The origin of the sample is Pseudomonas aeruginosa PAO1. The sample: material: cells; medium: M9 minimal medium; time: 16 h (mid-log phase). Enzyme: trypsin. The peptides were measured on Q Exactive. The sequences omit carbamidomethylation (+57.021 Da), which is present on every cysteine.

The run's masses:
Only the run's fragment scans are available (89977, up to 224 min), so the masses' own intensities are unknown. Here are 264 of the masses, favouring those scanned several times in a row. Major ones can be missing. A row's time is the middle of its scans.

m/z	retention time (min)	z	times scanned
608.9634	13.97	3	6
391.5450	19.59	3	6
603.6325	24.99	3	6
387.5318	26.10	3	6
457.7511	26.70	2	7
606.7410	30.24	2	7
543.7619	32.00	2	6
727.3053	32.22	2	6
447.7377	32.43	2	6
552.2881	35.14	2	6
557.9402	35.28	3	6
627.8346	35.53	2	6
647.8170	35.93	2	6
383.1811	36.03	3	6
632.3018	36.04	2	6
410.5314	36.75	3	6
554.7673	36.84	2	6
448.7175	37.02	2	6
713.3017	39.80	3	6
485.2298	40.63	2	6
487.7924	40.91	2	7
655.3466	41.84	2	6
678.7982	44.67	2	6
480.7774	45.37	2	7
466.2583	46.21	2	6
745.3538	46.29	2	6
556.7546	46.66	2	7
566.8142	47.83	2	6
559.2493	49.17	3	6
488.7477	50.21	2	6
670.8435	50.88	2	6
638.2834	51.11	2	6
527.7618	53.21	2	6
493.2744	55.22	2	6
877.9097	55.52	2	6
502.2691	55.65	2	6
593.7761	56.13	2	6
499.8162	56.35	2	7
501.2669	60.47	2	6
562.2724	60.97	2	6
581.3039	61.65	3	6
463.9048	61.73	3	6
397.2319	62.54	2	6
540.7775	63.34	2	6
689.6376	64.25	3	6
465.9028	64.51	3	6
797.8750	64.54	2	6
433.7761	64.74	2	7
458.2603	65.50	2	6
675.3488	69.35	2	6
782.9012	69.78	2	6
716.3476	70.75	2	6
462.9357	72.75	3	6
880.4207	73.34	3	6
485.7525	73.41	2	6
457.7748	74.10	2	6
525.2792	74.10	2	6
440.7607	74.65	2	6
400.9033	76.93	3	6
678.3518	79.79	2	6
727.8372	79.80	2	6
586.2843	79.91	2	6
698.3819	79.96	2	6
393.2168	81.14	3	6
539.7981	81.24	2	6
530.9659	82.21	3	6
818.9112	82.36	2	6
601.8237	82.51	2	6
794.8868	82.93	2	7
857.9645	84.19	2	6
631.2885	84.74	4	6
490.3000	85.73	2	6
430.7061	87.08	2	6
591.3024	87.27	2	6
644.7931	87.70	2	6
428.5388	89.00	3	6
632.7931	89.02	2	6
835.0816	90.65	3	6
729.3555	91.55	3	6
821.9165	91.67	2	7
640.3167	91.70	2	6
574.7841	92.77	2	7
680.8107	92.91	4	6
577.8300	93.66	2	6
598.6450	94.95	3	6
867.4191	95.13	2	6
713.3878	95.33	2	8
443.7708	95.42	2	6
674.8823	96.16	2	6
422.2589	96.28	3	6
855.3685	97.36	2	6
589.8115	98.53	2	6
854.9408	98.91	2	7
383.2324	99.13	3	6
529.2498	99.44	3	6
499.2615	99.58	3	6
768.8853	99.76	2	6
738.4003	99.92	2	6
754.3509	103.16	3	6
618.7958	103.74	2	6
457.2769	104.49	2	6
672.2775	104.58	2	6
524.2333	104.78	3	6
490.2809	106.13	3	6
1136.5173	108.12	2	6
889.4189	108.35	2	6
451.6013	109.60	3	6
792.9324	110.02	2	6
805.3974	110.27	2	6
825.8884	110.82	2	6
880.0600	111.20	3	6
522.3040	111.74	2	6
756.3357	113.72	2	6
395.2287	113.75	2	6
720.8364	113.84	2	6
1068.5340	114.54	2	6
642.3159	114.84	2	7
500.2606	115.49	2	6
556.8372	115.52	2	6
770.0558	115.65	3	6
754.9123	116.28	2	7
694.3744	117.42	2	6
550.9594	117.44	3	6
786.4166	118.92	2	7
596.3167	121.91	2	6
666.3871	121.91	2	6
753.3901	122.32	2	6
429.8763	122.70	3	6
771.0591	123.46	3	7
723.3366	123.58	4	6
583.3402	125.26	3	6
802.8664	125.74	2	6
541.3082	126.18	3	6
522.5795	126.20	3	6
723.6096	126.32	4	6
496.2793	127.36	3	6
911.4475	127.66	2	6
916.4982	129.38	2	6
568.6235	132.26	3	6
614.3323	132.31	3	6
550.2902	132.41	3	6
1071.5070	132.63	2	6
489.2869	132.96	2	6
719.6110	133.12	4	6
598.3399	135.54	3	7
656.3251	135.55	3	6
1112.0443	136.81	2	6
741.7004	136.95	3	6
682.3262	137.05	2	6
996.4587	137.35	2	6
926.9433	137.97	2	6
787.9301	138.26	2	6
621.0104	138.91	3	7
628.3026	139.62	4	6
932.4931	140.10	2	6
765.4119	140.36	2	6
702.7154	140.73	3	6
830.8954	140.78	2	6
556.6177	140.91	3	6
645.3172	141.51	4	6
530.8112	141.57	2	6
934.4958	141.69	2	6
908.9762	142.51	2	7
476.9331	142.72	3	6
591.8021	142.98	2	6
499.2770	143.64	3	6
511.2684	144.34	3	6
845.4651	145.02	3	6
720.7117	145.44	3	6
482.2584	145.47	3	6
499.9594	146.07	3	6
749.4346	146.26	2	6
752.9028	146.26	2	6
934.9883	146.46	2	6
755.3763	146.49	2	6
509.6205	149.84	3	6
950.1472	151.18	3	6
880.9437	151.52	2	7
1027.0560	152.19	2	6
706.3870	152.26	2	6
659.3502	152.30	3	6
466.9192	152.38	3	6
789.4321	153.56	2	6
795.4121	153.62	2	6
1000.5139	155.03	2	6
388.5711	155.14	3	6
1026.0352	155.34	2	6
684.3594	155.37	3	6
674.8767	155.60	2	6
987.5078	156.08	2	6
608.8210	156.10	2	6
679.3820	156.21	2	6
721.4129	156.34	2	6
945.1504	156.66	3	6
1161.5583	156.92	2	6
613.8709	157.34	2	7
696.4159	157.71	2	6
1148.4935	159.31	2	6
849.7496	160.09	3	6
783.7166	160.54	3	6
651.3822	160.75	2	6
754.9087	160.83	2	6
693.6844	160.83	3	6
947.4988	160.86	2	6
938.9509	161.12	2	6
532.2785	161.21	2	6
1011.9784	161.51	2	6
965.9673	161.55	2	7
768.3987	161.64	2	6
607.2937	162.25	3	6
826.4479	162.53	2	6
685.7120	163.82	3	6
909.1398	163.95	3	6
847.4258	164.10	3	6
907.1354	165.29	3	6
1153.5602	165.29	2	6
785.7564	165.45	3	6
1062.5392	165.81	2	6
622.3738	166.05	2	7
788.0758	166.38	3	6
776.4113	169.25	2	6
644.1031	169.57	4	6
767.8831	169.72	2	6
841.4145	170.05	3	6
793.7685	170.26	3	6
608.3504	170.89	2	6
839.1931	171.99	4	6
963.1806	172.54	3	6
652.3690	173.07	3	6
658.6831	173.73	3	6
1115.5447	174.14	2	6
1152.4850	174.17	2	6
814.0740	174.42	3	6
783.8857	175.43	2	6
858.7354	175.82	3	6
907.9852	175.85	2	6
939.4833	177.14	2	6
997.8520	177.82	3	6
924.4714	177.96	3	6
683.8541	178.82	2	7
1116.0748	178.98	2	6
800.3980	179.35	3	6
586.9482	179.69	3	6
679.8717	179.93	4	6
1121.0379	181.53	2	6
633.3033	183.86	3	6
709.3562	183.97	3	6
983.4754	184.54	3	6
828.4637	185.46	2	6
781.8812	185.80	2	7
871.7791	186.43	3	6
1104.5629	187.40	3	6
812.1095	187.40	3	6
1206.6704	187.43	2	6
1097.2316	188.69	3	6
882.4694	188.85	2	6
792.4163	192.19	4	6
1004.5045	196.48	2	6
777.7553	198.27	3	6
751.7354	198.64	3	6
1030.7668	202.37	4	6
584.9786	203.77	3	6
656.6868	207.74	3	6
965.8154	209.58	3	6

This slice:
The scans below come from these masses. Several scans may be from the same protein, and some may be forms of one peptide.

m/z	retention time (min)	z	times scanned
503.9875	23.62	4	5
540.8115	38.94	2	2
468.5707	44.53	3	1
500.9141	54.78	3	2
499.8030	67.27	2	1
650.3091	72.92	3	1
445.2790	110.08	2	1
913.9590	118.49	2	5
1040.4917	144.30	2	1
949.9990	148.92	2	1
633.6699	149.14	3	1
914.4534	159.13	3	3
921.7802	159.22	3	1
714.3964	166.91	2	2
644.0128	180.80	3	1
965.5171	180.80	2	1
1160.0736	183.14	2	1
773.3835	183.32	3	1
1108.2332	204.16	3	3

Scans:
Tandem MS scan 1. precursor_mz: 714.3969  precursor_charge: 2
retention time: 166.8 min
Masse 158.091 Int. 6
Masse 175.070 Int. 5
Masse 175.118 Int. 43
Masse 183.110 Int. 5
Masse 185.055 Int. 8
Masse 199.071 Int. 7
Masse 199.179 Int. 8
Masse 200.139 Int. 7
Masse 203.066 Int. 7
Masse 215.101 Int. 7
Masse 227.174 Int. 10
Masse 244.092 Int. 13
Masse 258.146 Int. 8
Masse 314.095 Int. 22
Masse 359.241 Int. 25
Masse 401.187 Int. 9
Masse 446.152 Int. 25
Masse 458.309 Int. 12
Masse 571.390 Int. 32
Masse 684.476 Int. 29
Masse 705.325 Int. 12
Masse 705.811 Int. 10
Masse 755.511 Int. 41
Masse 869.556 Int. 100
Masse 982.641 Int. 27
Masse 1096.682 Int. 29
Top candidate: DSENINAILVAIR
Reliability: very strong
From: Probable chemotaxis transducer (PA4633, Q9HVF8)
Fragment matches: 869.556 y8+; 175.118 y1+; 755.511 y7+; 571.390 y5+; 684.476 y6+; 1096.682 y10+; 982.641 y9+; 359.241 y3+; 446.152 b4+; 314.095 b3-H2O+; 244.092 internal-EN; 458.309 y4+; 227.174 internal-IL; 199.179 internal-IL-CO; 185.055 b2-H2O+; 203.066 b2+; 158.091 y1-NH3+; 175.070 a2+

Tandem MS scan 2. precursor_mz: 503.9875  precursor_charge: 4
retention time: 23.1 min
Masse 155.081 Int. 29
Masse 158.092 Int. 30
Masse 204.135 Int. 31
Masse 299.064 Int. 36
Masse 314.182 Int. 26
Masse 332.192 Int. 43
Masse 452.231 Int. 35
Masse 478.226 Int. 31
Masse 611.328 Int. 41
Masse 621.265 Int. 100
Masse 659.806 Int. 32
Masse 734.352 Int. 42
Top candidate: NATHAAEAANHADQAAHQGK
Reliability: weak
From: Probable chemotaxis transducer (PA4633, Q9HVF8), if the peptide is right
Fragment matches: 332.192 y3+; 611.328 y6+; 452.231 y4-NH3+; 659.806 y13++; 204.135 y2+; 158.092 a2+; 314.182 y3-H2O+

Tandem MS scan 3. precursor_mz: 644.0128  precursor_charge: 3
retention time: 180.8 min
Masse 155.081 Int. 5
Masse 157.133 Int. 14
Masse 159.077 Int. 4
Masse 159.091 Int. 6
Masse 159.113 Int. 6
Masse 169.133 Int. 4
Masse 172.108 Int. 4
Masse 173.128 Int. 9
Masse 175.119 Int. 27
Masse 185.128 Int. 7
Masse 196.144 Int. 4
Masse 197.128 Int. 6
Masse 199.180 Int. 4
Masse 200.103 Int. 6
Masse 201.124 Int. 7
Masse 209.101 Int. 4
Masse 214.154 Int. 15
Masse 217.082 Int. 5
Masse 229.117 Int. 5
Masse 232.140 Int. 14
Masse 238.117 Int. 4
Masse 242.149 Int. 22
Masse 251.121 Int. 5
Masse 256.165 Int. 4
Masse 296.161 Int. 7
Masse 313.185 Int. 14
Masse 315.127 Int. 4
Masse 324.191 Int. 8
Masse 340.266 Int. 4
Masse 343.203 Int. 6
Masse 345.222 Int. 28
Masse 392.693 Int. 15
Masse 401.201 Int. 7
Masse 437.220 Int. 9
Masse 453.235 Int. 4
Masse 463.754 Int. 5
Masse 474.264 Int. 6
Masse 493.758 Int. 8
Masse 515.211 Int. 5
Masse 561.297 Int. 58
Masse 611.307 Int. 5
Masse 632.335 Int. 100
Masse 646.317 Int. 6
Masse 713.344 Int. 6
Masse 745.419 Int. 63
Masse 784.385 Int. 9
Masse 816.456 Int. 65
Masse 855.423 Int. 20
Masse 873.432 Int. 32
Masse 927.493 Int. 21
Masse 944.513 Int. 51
Top candidate: QIVESSSAAIQALASEIGR
Reliability: very strong
From: Probable chemotaxis transducer (PA4633, Q9HVF8)
Fragment matches: 632.335 y6+; 816.456 y8+; 745.419 y7+; 561.297 y5+; 944.513 y9+; 873.432 b9+; 345.222 y3+; 175.119 y1+; 242.149 b2+; 927.493 y9-NH3+; 855.423 b9-H2O+; 214.154 a2+; 313.185 internal-AIQ; 157.133 internal-AI-CO; 232.140 y2+; 784.385 b8-H2O+; 324.191 b3-NH3+; 185.128 internal-AI; 201.124 internal-VE-CO; 401.201 internal-LASE; 713.344 b7-H2O+; 200.103 internal-QA; 474.264 y4+; 463.754 y9-H2O++; 217.082 internal-ES; 229.117 internal-VE; 172.108 internal-QA-CO; 453.235 b4-NH3+; 256.165 internal-AAI; 159.077 internal-SA

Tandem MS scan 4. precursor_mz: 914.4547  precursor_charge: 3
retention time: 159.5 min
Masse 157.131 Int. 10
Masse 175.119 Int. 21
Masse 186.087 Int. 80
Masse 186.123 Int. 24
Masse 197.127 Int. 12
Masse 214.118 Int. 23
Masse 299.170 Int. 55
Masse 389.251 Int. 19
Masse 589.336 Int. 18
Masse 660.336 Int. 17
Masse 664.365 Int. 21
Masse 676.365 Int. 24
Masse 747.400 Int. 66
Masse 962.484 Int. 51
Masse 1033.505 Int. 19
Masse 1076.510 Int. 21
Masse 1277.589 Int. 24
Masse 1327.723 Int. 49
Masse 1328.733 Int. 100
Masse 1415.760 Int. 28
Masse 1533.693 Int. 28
Top candidate: NVANIGQVANQVAGGADEASQASAELTR
Reliability: strong
From: Probable chemotaxis transducer (PA4633, Q9HVF8)
Fragment matches: 186.087 internal-AN; 747.400 y7+; 299.170 internal-ANI; 962.484 y9+; 1533.693 y16+; 186.123 a2+; 676.365 y6+; 1277.589 y12+; 214.118 b2+; 175.119 y1+; 389.251 y3+; 589.336 y5+

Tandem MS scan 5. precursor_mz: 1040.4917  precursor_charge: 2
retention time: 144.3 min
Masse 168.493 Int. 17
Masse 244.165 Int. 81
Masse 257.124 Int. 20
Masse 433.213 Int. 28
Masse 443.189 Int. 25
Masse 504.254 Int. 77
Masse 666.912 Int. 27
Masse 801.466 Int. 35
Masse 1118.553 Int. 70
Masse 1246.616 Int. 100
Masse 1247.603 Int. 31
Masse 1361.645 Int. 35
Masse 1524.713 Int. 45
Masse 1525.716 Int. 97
Top candidate: ADQQLYDGAGEMALIASNGR
Reliability: strong
From: Probable chemotaxis transducer (PA4633, Q9HVF8)
Fragment matches: 1246.616 y13+; 504.254 y5+; 1118.553 y11+; 1524.713 y15+; 1361.645 y14+; 801.466 y8+; 433.213 y4+; 443.189 b4+; 257.124 internal-QQ

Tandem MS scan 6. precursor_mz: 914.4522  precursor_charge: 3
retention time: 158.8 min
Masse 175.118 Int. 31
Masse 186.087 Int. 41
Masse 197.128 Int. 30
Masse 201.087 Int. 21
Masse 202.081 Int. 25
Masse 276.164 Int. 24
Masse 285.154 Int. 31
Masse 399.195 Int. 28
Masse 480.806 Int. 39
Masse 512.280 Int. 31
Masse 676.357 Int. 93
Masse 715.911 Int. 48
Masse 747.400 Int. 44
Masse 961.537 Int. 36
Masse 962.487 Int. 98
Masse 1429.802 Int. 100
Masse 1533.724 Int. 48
The same precursor as scan 4. Recurring here: that scan's y1+, y6+, y7+, y9+ and y16+.
Top candidate: NVANIGQVANQVAGGADEASQASAELTR
Reliability: strong
From: Probable chemotaxis transducer (PA4633, Q9HVF8)
Fragment matches: 962.487 y9+; 676.357 y6+; 1533.724 y16+; 747.400 y7+; 186.087 internal-AN; 175.118 y1+; 512.280 b5+; 285.154 b3+; 399.195 b4+; 276.164 y2+; 201.087 internal-EA

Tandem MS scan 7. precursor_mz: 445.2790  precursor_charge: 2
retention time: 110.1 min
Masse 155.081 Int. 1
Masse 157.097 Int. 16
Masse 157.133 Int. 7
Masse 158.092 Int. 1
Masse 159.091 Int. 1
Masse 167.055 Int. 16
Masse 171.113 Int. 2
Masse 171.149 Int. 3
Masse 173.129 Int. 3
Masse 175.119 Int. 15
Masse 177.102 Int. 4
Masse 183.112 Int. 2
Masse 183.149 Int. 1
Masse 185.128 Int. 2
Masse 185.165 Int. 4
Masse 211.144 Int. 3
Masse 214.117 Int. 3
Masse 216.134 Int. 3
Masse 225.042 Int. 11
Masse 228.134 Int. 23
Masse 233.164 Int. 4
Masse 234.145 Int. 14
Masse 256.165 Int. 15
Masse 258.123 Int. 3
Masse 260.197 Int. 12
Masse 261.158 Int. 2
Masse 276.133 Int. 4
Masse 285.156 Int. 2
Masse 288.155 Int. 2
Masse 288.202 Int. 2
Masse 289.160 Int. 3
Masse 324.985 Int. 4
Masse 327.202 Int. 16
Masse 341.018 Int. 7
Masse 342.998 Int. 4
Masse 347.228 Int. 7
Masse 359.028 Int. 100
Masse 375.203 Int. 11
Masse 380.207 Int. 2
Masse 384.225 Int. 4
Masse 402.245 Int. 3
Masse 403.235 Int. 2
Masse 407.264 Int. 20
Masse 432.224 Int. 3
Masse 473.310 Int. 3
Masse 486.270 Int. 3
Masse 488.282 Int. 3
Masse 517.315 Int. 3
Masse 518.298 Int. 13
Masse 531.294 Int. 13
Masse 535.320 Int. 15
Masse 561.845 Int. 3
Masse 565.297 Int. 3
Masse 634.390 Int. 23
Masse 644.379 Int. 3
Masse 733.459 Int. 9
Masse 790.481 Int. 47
Top candidate: VGVVQFIK
Reliability: very strong
From: Corrinoid adenosyltransferase (cobO, Q9I472)
Fragment matches: 790.481 y7+; 634.390 y5+; 407.264 y3+; 157.097 b2+; 327.202 internal-VVQ; 256.165 b3+; 535.320 y4+; 518.298 y4-NH3+; 260.197 y2+; 375.203 internal-VQF; 733.459 y6+; 384.225 internal-GVVQ; 517.315 y4-H2O+

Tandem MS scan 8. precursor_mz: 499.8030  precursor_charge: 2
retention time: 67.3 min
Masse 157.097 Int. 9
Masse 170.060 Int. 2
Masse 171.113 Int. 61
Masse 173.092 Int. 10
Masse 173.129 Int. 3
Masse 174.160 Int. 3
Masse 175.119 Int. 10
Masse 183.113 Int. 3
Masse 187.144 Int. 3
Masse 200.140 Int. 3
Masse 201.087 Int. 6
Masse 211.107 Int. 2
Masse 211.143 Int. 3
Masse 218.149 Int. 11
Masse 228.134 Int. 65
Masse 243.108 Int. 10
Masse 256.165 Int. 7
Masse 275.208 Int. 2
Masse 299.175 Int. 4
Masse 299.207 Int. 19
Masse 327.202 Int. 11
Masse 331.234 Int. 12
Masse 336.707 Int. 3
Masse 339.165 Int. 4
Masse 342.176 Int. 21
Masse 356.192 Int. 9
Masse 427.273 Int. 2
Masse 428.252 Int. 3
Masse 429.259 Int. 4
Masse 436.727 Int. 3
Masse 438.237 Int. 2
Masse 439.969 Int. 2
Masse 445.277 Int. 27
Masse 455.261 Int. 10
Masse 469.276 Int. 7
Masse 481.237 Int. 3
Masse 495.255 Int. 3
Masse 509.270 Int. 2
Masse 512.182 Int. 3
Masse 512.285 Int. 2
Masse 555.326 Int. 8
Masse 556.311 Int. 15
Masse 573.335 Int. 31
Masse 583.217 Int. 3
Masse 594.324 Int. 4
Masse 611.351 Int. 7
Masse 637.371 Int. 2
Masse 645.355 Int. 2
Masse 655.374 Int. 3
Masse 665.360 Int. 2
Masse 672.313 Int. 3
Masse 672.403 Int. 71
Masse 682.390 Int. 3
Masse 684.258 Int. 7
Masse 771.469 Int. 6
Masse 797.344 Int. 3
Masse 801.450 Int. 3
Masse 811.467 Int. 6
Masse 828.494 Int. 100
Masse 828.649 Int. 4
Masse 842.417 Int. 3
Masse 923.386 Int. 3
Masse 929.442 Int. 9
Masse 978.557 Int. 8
Top candidate: AVGVVQNLAK
Reliability: very strong
From: Probable chemotaxis transducer (PA4633, Q9HVF8)
Fragment matches: 828.494 y8+; 672.403 y6+; 228.134 b3+; 171.113 b2+; 573.335 y5+; 445.277 y4+; 342.176 internal-VQN; 299.207 a4+; 556.311 y5-NH3+; 331.234 y3+; 327.202 b4+; 218.149 y2+; 455.261 internal-VQNL; 243.108 internal-QN; 157.097 internal-VG; 356.192 internal-QNL; 256.165 internal-VGV; 811.467 y8-NH3+; 771.469 y7+; 200.140 a3+; 655.374 y6-NH3+; 428.252 y4-NH3+; 336.707 y6++

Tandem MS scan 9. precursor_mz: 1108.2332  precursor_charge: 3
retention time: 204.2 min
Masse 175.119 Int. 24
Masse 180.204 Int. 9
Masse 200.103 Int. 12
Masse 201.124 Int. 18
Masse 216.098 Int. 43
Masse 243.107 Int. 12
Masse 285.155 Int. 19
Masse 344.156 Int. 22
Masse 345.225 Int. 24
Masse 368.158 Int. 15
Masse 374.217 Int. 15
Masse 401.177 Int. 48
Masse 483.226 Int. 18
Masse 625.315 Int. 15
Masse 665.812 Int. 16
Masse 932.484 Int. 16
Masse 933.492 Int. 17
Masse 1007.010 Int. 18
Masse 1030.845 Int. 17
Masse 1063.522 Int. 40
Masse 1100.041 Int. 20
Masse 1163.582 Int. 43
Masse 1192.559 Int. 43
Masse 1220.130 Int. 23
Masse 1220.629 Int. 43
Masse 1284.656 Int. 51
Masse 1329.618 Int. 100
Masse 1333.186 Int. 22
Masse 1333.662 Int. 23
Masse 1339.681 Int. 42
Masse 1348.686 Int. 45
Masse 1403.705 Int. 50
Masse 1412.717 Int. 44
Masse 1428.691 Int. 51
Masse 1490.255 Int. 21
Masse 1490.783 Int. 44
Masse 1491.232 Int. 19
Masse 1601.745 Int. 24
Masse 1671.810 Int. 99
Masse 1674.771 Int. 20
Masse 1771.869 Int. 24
Top candidate: TNQGVQQQLAEIELVATAVHEMTATAQDVAR
Reliability: strong
From: Probable chemotaxis transducer (PA4633, Q9HVF8)
Fragment matches: 1329.618 y12+; 1671.810 y16+; 1428.691 y13+; 1403.705 y26-NH3++; 401.177 b4+; 216.098 b2+; 1163.582 y22++; 1220.629 y23++ iso1; 1192.559 y11+; 1339.681 y25-NH3++; 1063.522 y10+; 175.119 y1+; 345.225 y3+; 1220.130 y23++; 344.156 b3+; 1490.255 y28++; 285.155 internal-QGV; 1007.010 y19++; 483.226 b5-NH3+; 933.492 y18-H2O++; 932.484 y9+; 200.103 internal-AQ; 243.107 internal-NQ

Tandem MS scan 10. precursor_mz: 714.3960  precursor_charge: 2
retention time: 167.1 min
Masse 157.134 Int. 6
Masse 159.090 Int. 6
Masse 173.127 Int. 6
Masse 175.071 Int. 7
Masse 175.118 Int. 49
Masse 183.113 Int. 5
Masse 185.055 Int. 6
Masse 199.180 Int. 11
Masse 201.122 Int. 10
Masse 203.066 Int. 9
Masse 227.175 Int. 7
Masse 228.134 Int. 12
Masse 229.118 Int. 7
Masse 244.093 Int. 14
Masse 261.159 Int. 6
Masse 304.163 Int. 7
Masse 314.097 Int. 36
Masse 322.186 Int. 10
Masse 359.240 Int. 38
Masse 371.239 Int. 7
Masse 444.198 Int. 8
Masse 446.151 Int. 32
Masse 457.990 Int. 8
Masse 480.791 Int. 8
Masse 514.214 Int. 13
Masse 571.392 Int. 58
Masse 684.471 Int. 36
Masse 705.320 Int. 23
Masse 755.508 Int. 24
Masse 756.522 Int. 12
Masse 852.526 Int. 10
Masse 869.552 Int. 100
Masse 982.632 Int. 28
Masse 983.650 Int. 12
The same precursor as scan 1 and at about the same time. The peaks in common include scan 1's b4+, y1+, y3+, y5+, y6+, y7+, y8+ and y9+.
Top candidate: DSENINAILVAIR
Reliability: very strong
From: Probable chemotaxis transducer (PA4633, Q9HVF8)
Fragment matches: 869.552 y8+; 571.392 y5+; 175.118 y1+; 359.240 y3+; 314.097 b3-H2O+; 684.471 y6+; 446.151 b4+; 982.632 y9+; 755.508 y7+; 244.093 internal-EN; 228.134 internal-NI; 199.180 internal-IL-CO; 852.526 y8-NH3+; 203.066 b2+; 227.175 internal-IL; 175.071 a2+; 185.055 b2-H2O+

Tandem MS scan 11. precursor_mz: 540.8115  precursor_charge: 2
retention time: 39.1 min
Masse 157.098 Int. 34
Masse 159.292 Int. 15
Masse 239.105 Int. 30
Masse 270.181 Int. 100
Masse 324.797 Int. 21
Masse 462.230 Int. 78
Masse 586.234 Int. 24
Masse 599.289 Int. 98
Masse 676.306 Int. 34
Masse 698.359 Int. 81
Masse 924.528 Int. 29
Top candidate: GVLLVHSGNGK
Reliability: very strong
From: Corrinoid adenosyltransferase (cobO, Q9I472)
Fragment matches: 270.181 b3+; 599.289 y6+; 698.359 y7+; 462.230 y5+; 157.098 b2+; 924.528 y9+

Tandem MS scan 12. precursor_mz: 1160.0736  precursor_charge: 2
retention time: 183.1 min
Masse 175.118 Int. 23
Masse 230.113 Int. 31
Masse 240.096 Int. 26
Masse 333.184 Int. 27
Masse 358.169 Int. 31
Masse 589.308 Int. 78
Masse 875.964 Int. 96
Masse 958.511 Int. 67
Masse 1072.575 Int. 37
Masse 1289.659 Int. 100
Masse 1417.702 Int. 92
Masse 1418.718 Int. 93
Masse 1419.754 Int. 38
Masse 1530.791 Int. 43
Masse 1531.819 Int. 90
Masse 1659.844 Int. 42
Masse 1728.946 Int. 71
Top candidate: TQQATEEIQSMIQQLQQGTR with an M+1 precursor
Reliability: very strong
From: Probable chemotaxis transducer (PA4633, Q9HVF8)
Fragment matches: 1289.659 y11+; 1417.702 y12+; 589.308 y5+; 958.511 y8+; 1530.791 y13+; 1659.844 y14+; 230.113 b2+; 358.169 b3+; 333.184 y3+; 175.118 y1+

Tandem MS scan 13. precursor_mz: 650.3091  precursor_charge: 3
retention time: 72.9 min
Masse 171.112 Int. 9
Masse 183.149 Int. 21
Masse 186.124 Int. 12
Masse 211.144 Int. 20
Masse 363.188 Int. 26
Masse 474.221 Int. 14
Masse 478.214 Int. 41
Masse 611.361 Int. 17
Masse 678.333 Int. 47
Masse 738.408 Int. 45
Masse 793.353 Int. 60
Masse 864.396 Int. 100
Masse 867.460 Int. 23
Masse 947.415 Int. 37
Top candidate: GADGKPIVEAM[Oxidation]ADSIDSEK
Reliability: strong
From: Probable chemotaxis transducer (PA4633, Q9HVF8)
Fragment matches: 864.396 y8+; 793.353 y7+; 678.333 y6+; 738.408 b8+; 478.214 y4+; 363.188 y3+; 867.460 b9+; 183.149 internal-PI-CO; 211.144 internal-PI; 186.124 internal-GK

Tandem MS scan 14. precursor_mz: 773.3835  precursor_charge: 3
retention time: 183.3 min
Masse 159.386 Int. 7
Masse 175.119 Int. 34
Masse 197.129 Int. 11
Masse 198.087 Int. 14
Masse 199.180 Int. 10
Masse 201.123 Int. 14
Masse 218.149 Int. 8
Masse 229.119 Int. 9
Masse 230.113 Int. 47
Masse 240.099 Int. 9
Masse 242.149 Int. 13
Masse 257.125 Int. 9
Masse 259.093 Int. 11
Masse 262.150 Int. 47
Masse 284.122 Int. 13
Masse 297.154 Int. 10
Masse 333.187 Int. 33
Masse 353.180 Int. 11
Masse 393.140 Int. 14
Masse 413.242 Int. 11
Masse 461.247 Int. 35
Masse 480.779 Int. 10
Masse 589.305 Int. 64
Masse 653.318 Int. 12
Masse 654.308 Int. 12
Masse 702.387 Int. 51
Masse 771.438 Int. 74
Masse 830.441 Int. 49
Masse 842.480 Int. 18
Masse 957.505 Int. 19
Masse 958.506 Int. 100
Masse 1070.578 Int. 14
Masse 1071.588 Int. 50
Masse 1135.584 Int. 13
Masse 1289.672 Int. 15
Top candidate: TQQATEEIQSMIQQLQQGTR
Reliability: very strong
From: Probable chemotaxis transducer (PA4633, Q9HVF8)
Fragment matches: 958.506 y8+; 589.305 y5+; 702.387 y6+; 1071.588 y9+; 830.441 y7+; 230.113 b2+; 461.247 y4+; 175.119 y1+; 333.187 y3+; 1289.672 y11+; 242.149 internal-IQ; 259.093 internal-EE; 257.125 internal-QQ

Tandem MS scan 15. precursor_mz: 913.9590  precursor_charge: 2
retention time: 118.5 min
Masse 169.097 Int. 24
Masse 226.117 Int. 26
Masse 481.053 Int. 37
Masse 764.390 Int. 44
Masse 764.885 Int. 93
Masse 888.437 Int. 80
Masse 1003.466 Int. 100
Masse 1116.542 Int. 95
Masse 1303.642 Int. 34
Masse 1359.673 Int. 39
Top candidate: LGEPAGSVLDGNEVDNLK
Reliability: strong
From: Probable chemotaxis transducer (PA4633, Q9HVF8)
Fragment matches: 1003.466 y9+; 1116.542 y10+; 888.437 y8+; 764.390 y15++; 1359.673 y13+; 226.117 internal-PAG; 169.097 internal-PA

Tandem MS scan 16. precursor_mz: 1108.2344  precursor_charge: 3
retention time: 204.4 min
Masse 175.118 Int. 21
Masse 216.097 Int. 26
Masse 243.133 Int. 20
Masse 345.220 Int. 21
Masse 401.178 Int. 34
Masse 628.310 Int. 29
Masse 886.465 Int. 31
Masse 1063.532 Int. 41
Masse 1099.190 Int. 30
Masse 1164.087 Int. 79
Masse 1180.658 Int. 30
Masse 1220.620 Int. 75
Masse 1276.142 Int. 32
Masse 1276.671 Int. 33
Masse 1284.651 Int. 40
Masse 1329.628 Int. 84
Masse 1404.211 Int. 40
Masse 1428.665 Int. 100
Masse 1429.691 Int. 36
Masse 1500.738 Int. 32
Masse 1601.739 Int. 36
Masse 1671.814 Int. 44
The same precursor as scan 9 and at about the same time. Shared peaks include that scan's b2+, b4+, y1+, y3+, y10+, y12+, y13+ and y16+.
Top candidate: TNQGVQQQLAEIELVATAVHEMTATAQDVAR
Reliability: strong
From: Probable chemotaxis transducer (PA4633, Q9HVF8)
Fragment matches: 1428.665 y13+; 1329.628 y12+; 1671.814 y16+; 1063.532 y10+; 401.178 b4+; 628.310 b6+; 216.097 b2+; 345.220 y3+; 175.118 y1+; 243.133 internal-EI

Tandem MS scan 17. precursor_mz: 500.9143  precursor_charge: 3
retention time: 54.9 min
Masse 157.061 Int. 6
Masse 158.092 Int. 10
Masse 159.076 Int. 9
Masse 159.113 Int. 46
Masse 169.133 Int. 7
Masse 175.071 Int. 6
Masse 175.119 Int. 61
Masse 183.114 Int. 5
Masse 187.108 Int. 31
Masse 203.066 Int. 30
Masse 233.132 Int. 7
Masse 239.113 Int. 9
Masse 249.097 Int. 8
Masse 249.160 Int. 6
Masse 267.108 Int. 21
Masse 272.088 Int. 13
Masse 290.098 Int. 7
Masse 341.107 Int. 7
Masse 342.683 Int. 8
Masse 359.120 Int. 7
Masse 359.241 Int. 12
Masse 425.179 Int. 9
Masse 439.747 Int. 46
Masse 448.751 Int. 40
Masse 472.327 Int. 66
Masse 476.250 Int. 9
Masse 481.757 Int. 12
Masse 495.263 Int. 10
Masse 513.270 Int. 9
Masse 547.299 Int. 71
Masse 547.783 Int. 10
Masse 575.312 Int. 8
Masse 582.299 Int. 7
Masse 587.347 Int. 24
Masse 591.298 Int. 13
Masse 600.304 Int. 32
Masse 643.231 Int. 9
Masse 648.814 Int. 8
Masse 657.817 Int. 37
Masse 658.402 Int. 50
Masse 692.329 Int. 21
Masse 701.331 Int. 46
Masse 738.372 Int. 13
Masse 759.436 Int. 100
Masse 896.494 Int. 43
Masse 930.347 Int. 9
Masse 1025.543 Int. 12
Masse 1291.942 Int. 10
Top candidate: VSDSSEHTADIAIR
Reliability: very strong
From: Probable chemotaxis transducer (PA4633, Q9HVF8)
Fragment matches: 759.436 y7+; 472.327 y4+; 175.119 y1+; 701.331 y13++; 159.113 a2+; 439.747 y8-H2O++; 896.494 y8+; 448.751 y8++; 657.817 y12++; 600.304 y11++; 187.108 b2+; 203.066 internal-SD; 587.347 y5+; 692.329 y13-H2O++; 267.108 internal-EH; 591.298 y11-H2O++; 272.088 internal-SDS-H2O; 359.241 y3+; 1025.543 y9+; 158.092 y1-NH3+; 547.783 y10-H2O++; 239.113 internal-HT; 425.179 internal-HTAD; 513.270 y9++; 249.097 internal-EH-H2O; 648.814 y12-H2O++; 290.098 internal-SDS; 175.071 internal-SS; 157.061 internal-SS-H2O

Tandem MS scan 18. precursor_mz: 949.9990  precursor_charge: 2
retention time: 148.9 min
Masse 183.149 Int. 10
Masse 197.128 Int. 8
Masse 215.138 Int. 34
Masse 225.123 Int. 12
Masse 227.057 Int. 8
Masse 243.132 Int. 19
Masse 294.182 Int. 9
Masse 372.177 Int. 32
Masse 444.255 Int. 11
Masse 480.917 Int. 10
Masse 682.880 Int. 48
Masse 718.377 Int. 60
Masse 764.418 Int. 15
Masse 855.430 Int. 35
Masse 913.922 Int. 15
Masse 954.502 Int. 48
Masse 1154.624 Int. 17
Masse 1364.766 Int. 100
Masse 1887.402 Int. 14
Top candidate: ELEYPLTVVHGLANSTR
Reliability: strong
From: Probable chemotaxis transducer (PA4633, Q9HVF8)
Fragment matches: 1364.766 y13+; 718.377 y7+; 954.502 y9+; 682.880 y13++; 855.430 y8+; 215.138 a2+; 372.177 b3+; 243.132 b2+; 1154.624 y11+; 764.418 y14++; 225.123 b2-H2O+

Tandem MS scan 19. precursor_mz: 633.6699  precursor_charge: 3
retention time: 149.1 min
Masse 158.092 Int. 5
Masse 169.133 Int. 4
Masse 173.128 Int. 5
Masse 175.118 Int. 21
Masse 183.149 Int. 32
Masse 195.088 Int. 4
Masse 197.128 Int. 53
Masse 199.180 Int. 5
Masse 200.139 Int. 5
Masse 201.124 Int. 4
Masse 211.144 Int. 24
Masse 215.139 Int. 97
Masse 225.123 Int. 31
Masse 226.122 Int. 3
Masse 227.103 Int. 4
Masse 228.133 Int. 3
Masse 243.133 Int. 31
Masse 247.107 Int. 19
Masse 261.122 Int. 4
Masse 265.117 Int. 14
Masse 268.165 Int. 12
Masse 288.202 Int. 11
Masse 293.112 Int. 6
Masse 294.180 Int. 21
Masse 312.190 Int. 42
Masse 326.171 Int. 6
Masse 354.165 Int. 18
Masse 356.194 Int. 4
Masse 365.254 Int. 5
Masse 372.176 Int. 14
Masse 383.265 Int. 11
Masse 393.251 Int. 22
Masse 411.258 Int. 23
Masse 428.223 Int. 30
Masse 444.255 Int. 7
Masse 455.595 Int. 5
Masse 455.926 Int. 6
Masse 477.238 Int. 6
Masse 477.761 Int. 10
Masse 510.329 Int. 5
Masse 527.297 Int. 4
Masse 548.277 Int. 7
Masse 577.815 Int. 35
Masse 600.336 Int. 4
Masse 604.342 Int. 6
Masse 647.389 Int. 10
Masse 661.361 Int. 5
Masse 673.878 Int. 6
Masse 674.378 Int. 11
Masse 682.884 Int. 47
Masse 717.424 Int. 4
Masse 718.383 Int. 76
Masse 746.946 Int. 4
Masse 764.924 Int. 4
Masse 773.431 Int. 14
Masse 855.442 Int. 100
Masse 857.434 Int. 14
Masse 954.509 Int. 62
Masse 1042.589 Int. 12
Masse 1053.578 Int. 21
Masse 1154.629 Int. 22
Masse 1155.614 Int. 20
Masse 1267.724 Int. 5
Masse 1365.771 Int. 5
Same neutral mass as scan 18, at another charge and at about the same time. Recurring here: scan 18's b2+, b3+, y7+, y8+, y9+, y11+ and y13++.
Top candidate: ELEYPLTVVHGLANSTR
Reliability: very strong
From: Probable chemotaxis transducer (PA4633, Q9HVF8)
Fragment matches: 855.442 y8+; 215.139 a2+; 718.383 y7+; 954.509 y9+; 682.884 y13++; 312.190 internal-PLT; 577.815 y11++; 183.149 internal-PL-CO; 225.123 b2-H2O+; 243.133 b2+; 428.223 y8++; 211.144 internal-PL; 411.258 internal-PLTV; 1154.629 y11+; 175.118 y1+; 294.180 internal-PLT-H2O; 1053.578 y10+; 354.165 b3-H2O+; 265.117 internal-EY-CO; 372.176 b3+; 477.761 y9++; 647.389 internal-PLTVVH; 548.277 y5+; 293.112 internal-EY; 673.878 y13-H2O++; 477.238 y4+; 661.361 y6+; 510.329 internal-PLTVV; 173.128 internal-TV-CO; 158.092 y1-NH3+; 527.297 y10++; 201.124 internal-TV; 356.194 internal-GLAN; 195.088 internal-HG; 261.122 internal-YP

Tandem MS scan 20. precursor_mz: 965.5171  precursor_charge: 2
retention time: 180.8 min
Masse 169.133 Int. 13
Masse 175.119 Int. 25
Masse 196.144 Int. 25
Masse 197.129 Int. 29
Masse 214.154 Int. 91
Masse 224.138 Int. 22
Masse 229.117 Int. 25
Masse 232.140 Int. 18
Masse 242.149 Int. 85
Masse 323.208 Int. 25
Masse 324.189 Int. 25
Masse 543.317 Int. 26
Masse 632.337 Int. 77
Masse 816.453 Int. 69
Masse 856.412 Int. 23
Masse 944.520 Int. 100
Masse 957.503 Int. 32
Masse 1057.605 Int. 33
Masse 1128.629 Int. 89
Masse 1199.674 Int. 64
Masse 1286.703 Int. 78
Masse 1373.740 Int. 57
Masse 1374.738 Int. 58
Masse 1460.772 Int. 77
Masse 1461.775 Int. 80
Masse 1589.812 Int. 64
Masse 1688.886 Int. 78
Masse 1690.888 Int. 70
The same neutral mass as scan 3, in a different charge state and at about the same time. Recurring here: that scan's b2+, y1+, y2+, y6+, y8+ and y9+.
Top candidate: QIVESSSAAIQALASEIGR
Reliability: very strong
From: Probable chemotaxis transducer (PA4633, Q9HVF8)
Fragment matches: 944.520 y9+; 214.154 a2+; 1128.629 y11+; 242.149 b2+; 1461.775 y15+ iso1; 1286.703 y13+; 1688.886 y17+; 632.337 y6+; 1460.772 y15+; 816.453 y8+; 1199.674 y12+; 1589.812 y16+; 1374.738 y14+ iso1; 1373.740 y14+; 1057.605 y10+; 323.208 b3-H2O+; 324.189 b3-NH3+; 175.119 y1+; 229.117 internal-VE; 856.412 b9-NH3+; 224.138 b2-H2O+; 232.140 y2+

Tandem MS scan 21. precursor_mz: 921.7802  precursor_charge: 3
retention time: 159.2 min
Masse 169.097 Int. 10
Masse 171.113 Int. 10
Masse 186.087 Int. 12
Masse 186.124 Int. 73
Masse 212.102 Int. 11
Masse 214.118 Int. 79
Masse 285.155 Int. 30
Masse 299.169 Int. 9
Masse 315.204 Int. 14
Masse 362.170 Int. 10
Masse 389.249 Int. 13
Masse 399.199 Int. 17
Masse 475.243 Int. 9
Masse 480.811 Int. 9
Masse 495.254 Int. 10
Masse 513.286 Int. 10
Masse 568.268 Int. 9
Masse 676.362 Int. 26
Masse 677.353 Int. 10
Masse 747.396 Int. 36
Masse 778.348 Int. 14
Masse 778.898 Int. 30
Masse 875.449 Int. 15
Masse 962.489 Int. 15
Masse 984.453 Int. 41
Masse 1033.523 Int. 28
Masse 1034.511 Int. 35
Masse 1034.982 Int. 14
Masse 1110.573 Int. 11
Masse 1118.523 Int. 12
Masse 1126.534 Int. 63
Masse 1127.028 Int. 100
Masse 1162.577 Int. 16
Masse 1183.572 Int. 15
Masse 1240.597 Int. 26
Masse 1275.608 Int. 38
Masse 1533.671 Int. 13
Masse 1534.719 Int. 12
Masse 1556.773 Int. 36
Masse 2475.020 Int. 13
Top candidate: NVANIGQVANQVAGGADEASQASAELTR + a sodium ion in place of a proton (+21.982 Da) (site open)
Reliability: weak
From: Probable chemotaxis transducer (PA4633, Q9HVF8), if the peptide is right
Fragment matches: 1127.028 y23++ iso1; 214.118 b2+; 186.124 a2+; 1126.534 y23++; 984.453 y20++; 1275.608 y26++; 747.396 y7+; 285.155 b3+; 1033.523 y10+; 676.362 y6+; 399.199 b4+; 1162.577 y11+; 962.489 y9+; 875.449 y8+; 778.348 y16++; 389.249 y3+; 186.087 internal-AN; 495.254 b5-NH3+; 171.113 internal-VA; 299.169 internal-ANI

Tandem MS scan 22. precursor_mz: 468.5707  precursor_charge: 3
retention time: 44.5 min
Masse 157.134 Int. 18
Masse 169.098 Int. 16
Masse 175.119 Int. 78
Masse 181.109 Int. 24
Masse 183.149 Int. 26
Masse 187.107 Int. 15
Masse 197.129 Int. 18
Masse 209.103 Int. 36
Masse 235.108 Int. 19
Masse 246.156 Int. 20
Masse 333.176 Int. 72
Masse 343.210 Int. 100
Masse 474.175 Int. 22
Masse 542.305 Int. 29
Top candidate: unassigned

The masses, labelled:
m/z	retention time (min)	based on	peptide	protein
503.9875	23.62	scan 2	NATHAAEAANHADQAAHQGK (uncertain)	Probable chemotaxis transducer (Q9HVF8), if the peptide is right
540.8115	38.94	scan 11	GVLLVHSGNGK	cobO
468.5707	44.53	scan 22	unknown	-
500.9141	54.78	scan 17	VSDSSEHTADIAIR	Probable chemotaxis transducer (Q9HVF8)
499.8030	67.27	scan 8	AVGVVQNLAK	Probable chemotaxis transducer (Q9HVF8)
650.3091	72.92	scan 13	GADGKPIVEAM[Oxidation]ADSIDSEK	Probable chemotaxis transducer (Q9HVF8)
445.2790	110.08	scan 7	VGVVQFIK	cobO
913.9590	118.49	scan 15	LGEPAGSVLDGNEVDNLK	Probable chemotaxis transducer (Q9HVF8)
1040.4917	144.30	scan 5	ADQQLYDGAGEMALIASNGR	Probable chemotaxis transducer (Q9HVF8)
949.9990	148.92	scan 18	ELEYPLTVVHGLANSTR	Probable chemotaxis transducer (Q9HVF8)
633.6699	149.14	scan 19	ELEYPLTVVHGLANSTR	Probable chemotaxis transducer (Q9HVF8)
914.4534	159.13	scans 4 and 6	NVANIGQVANQVAGGADEASQASAELTR	Probable chemotaxis transducer (Q9HVF8)
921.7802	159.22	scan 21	NVANIGQVANQVAGGADEASQASAELTR + a sodium ion in place of a proton (+21.982 Da) (site open) (only a guess)	Probable chemotaxis transducer (Q9HVF8), if the peptide is right
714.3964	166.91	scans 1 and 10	DSENINAILVAIR	Probable chemotaxis transducer (Q9HVF8)
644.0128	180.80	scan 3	QIVESSSAAIQALASEIGR	Probable chemotaxis transducer (Q9HVF8)
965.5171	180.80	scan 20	QIVESSSAAIQALASEIGR	Probable chemotaxis transducer (Q9HVF8)
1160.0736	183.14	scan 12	TQQATEEIQSMIQQLQQGTR with an M+1 precursor	Probable chemotaxis transducer (Q9HVF8)
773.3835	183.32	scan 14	TQQATEEIQSMIQQLQQGTR	Probable chemotaxis transducer (Q9HVF8)
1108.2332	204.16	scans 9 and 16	TNQGVQQQLAEIELVATAVHEMTATAQDVAR	Probable chemotaxis transducer (Q9HVF8)

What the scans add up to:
- Scans 1, 3, 4, 5, 6, 8, 9, 10, 12, 13, 14, 15, 16, 17, 18, 19 and 20: 11 peptides of Probable chemotaxis transducer (PA4633, Q9HVF8). These scans cover residues 70-86, 159-177, 248-267, 278-295, 444-488, 509-550, 591-610 and 671-698 of its 712 residues. Scans 2 and 21 may belong here too.
- Scans 7 and 11: 2 peptides of Corrinoid adenosyltransferase (cobO, Q9I472). These scans cover residues 34-44 and 64-71 of its 203 residues.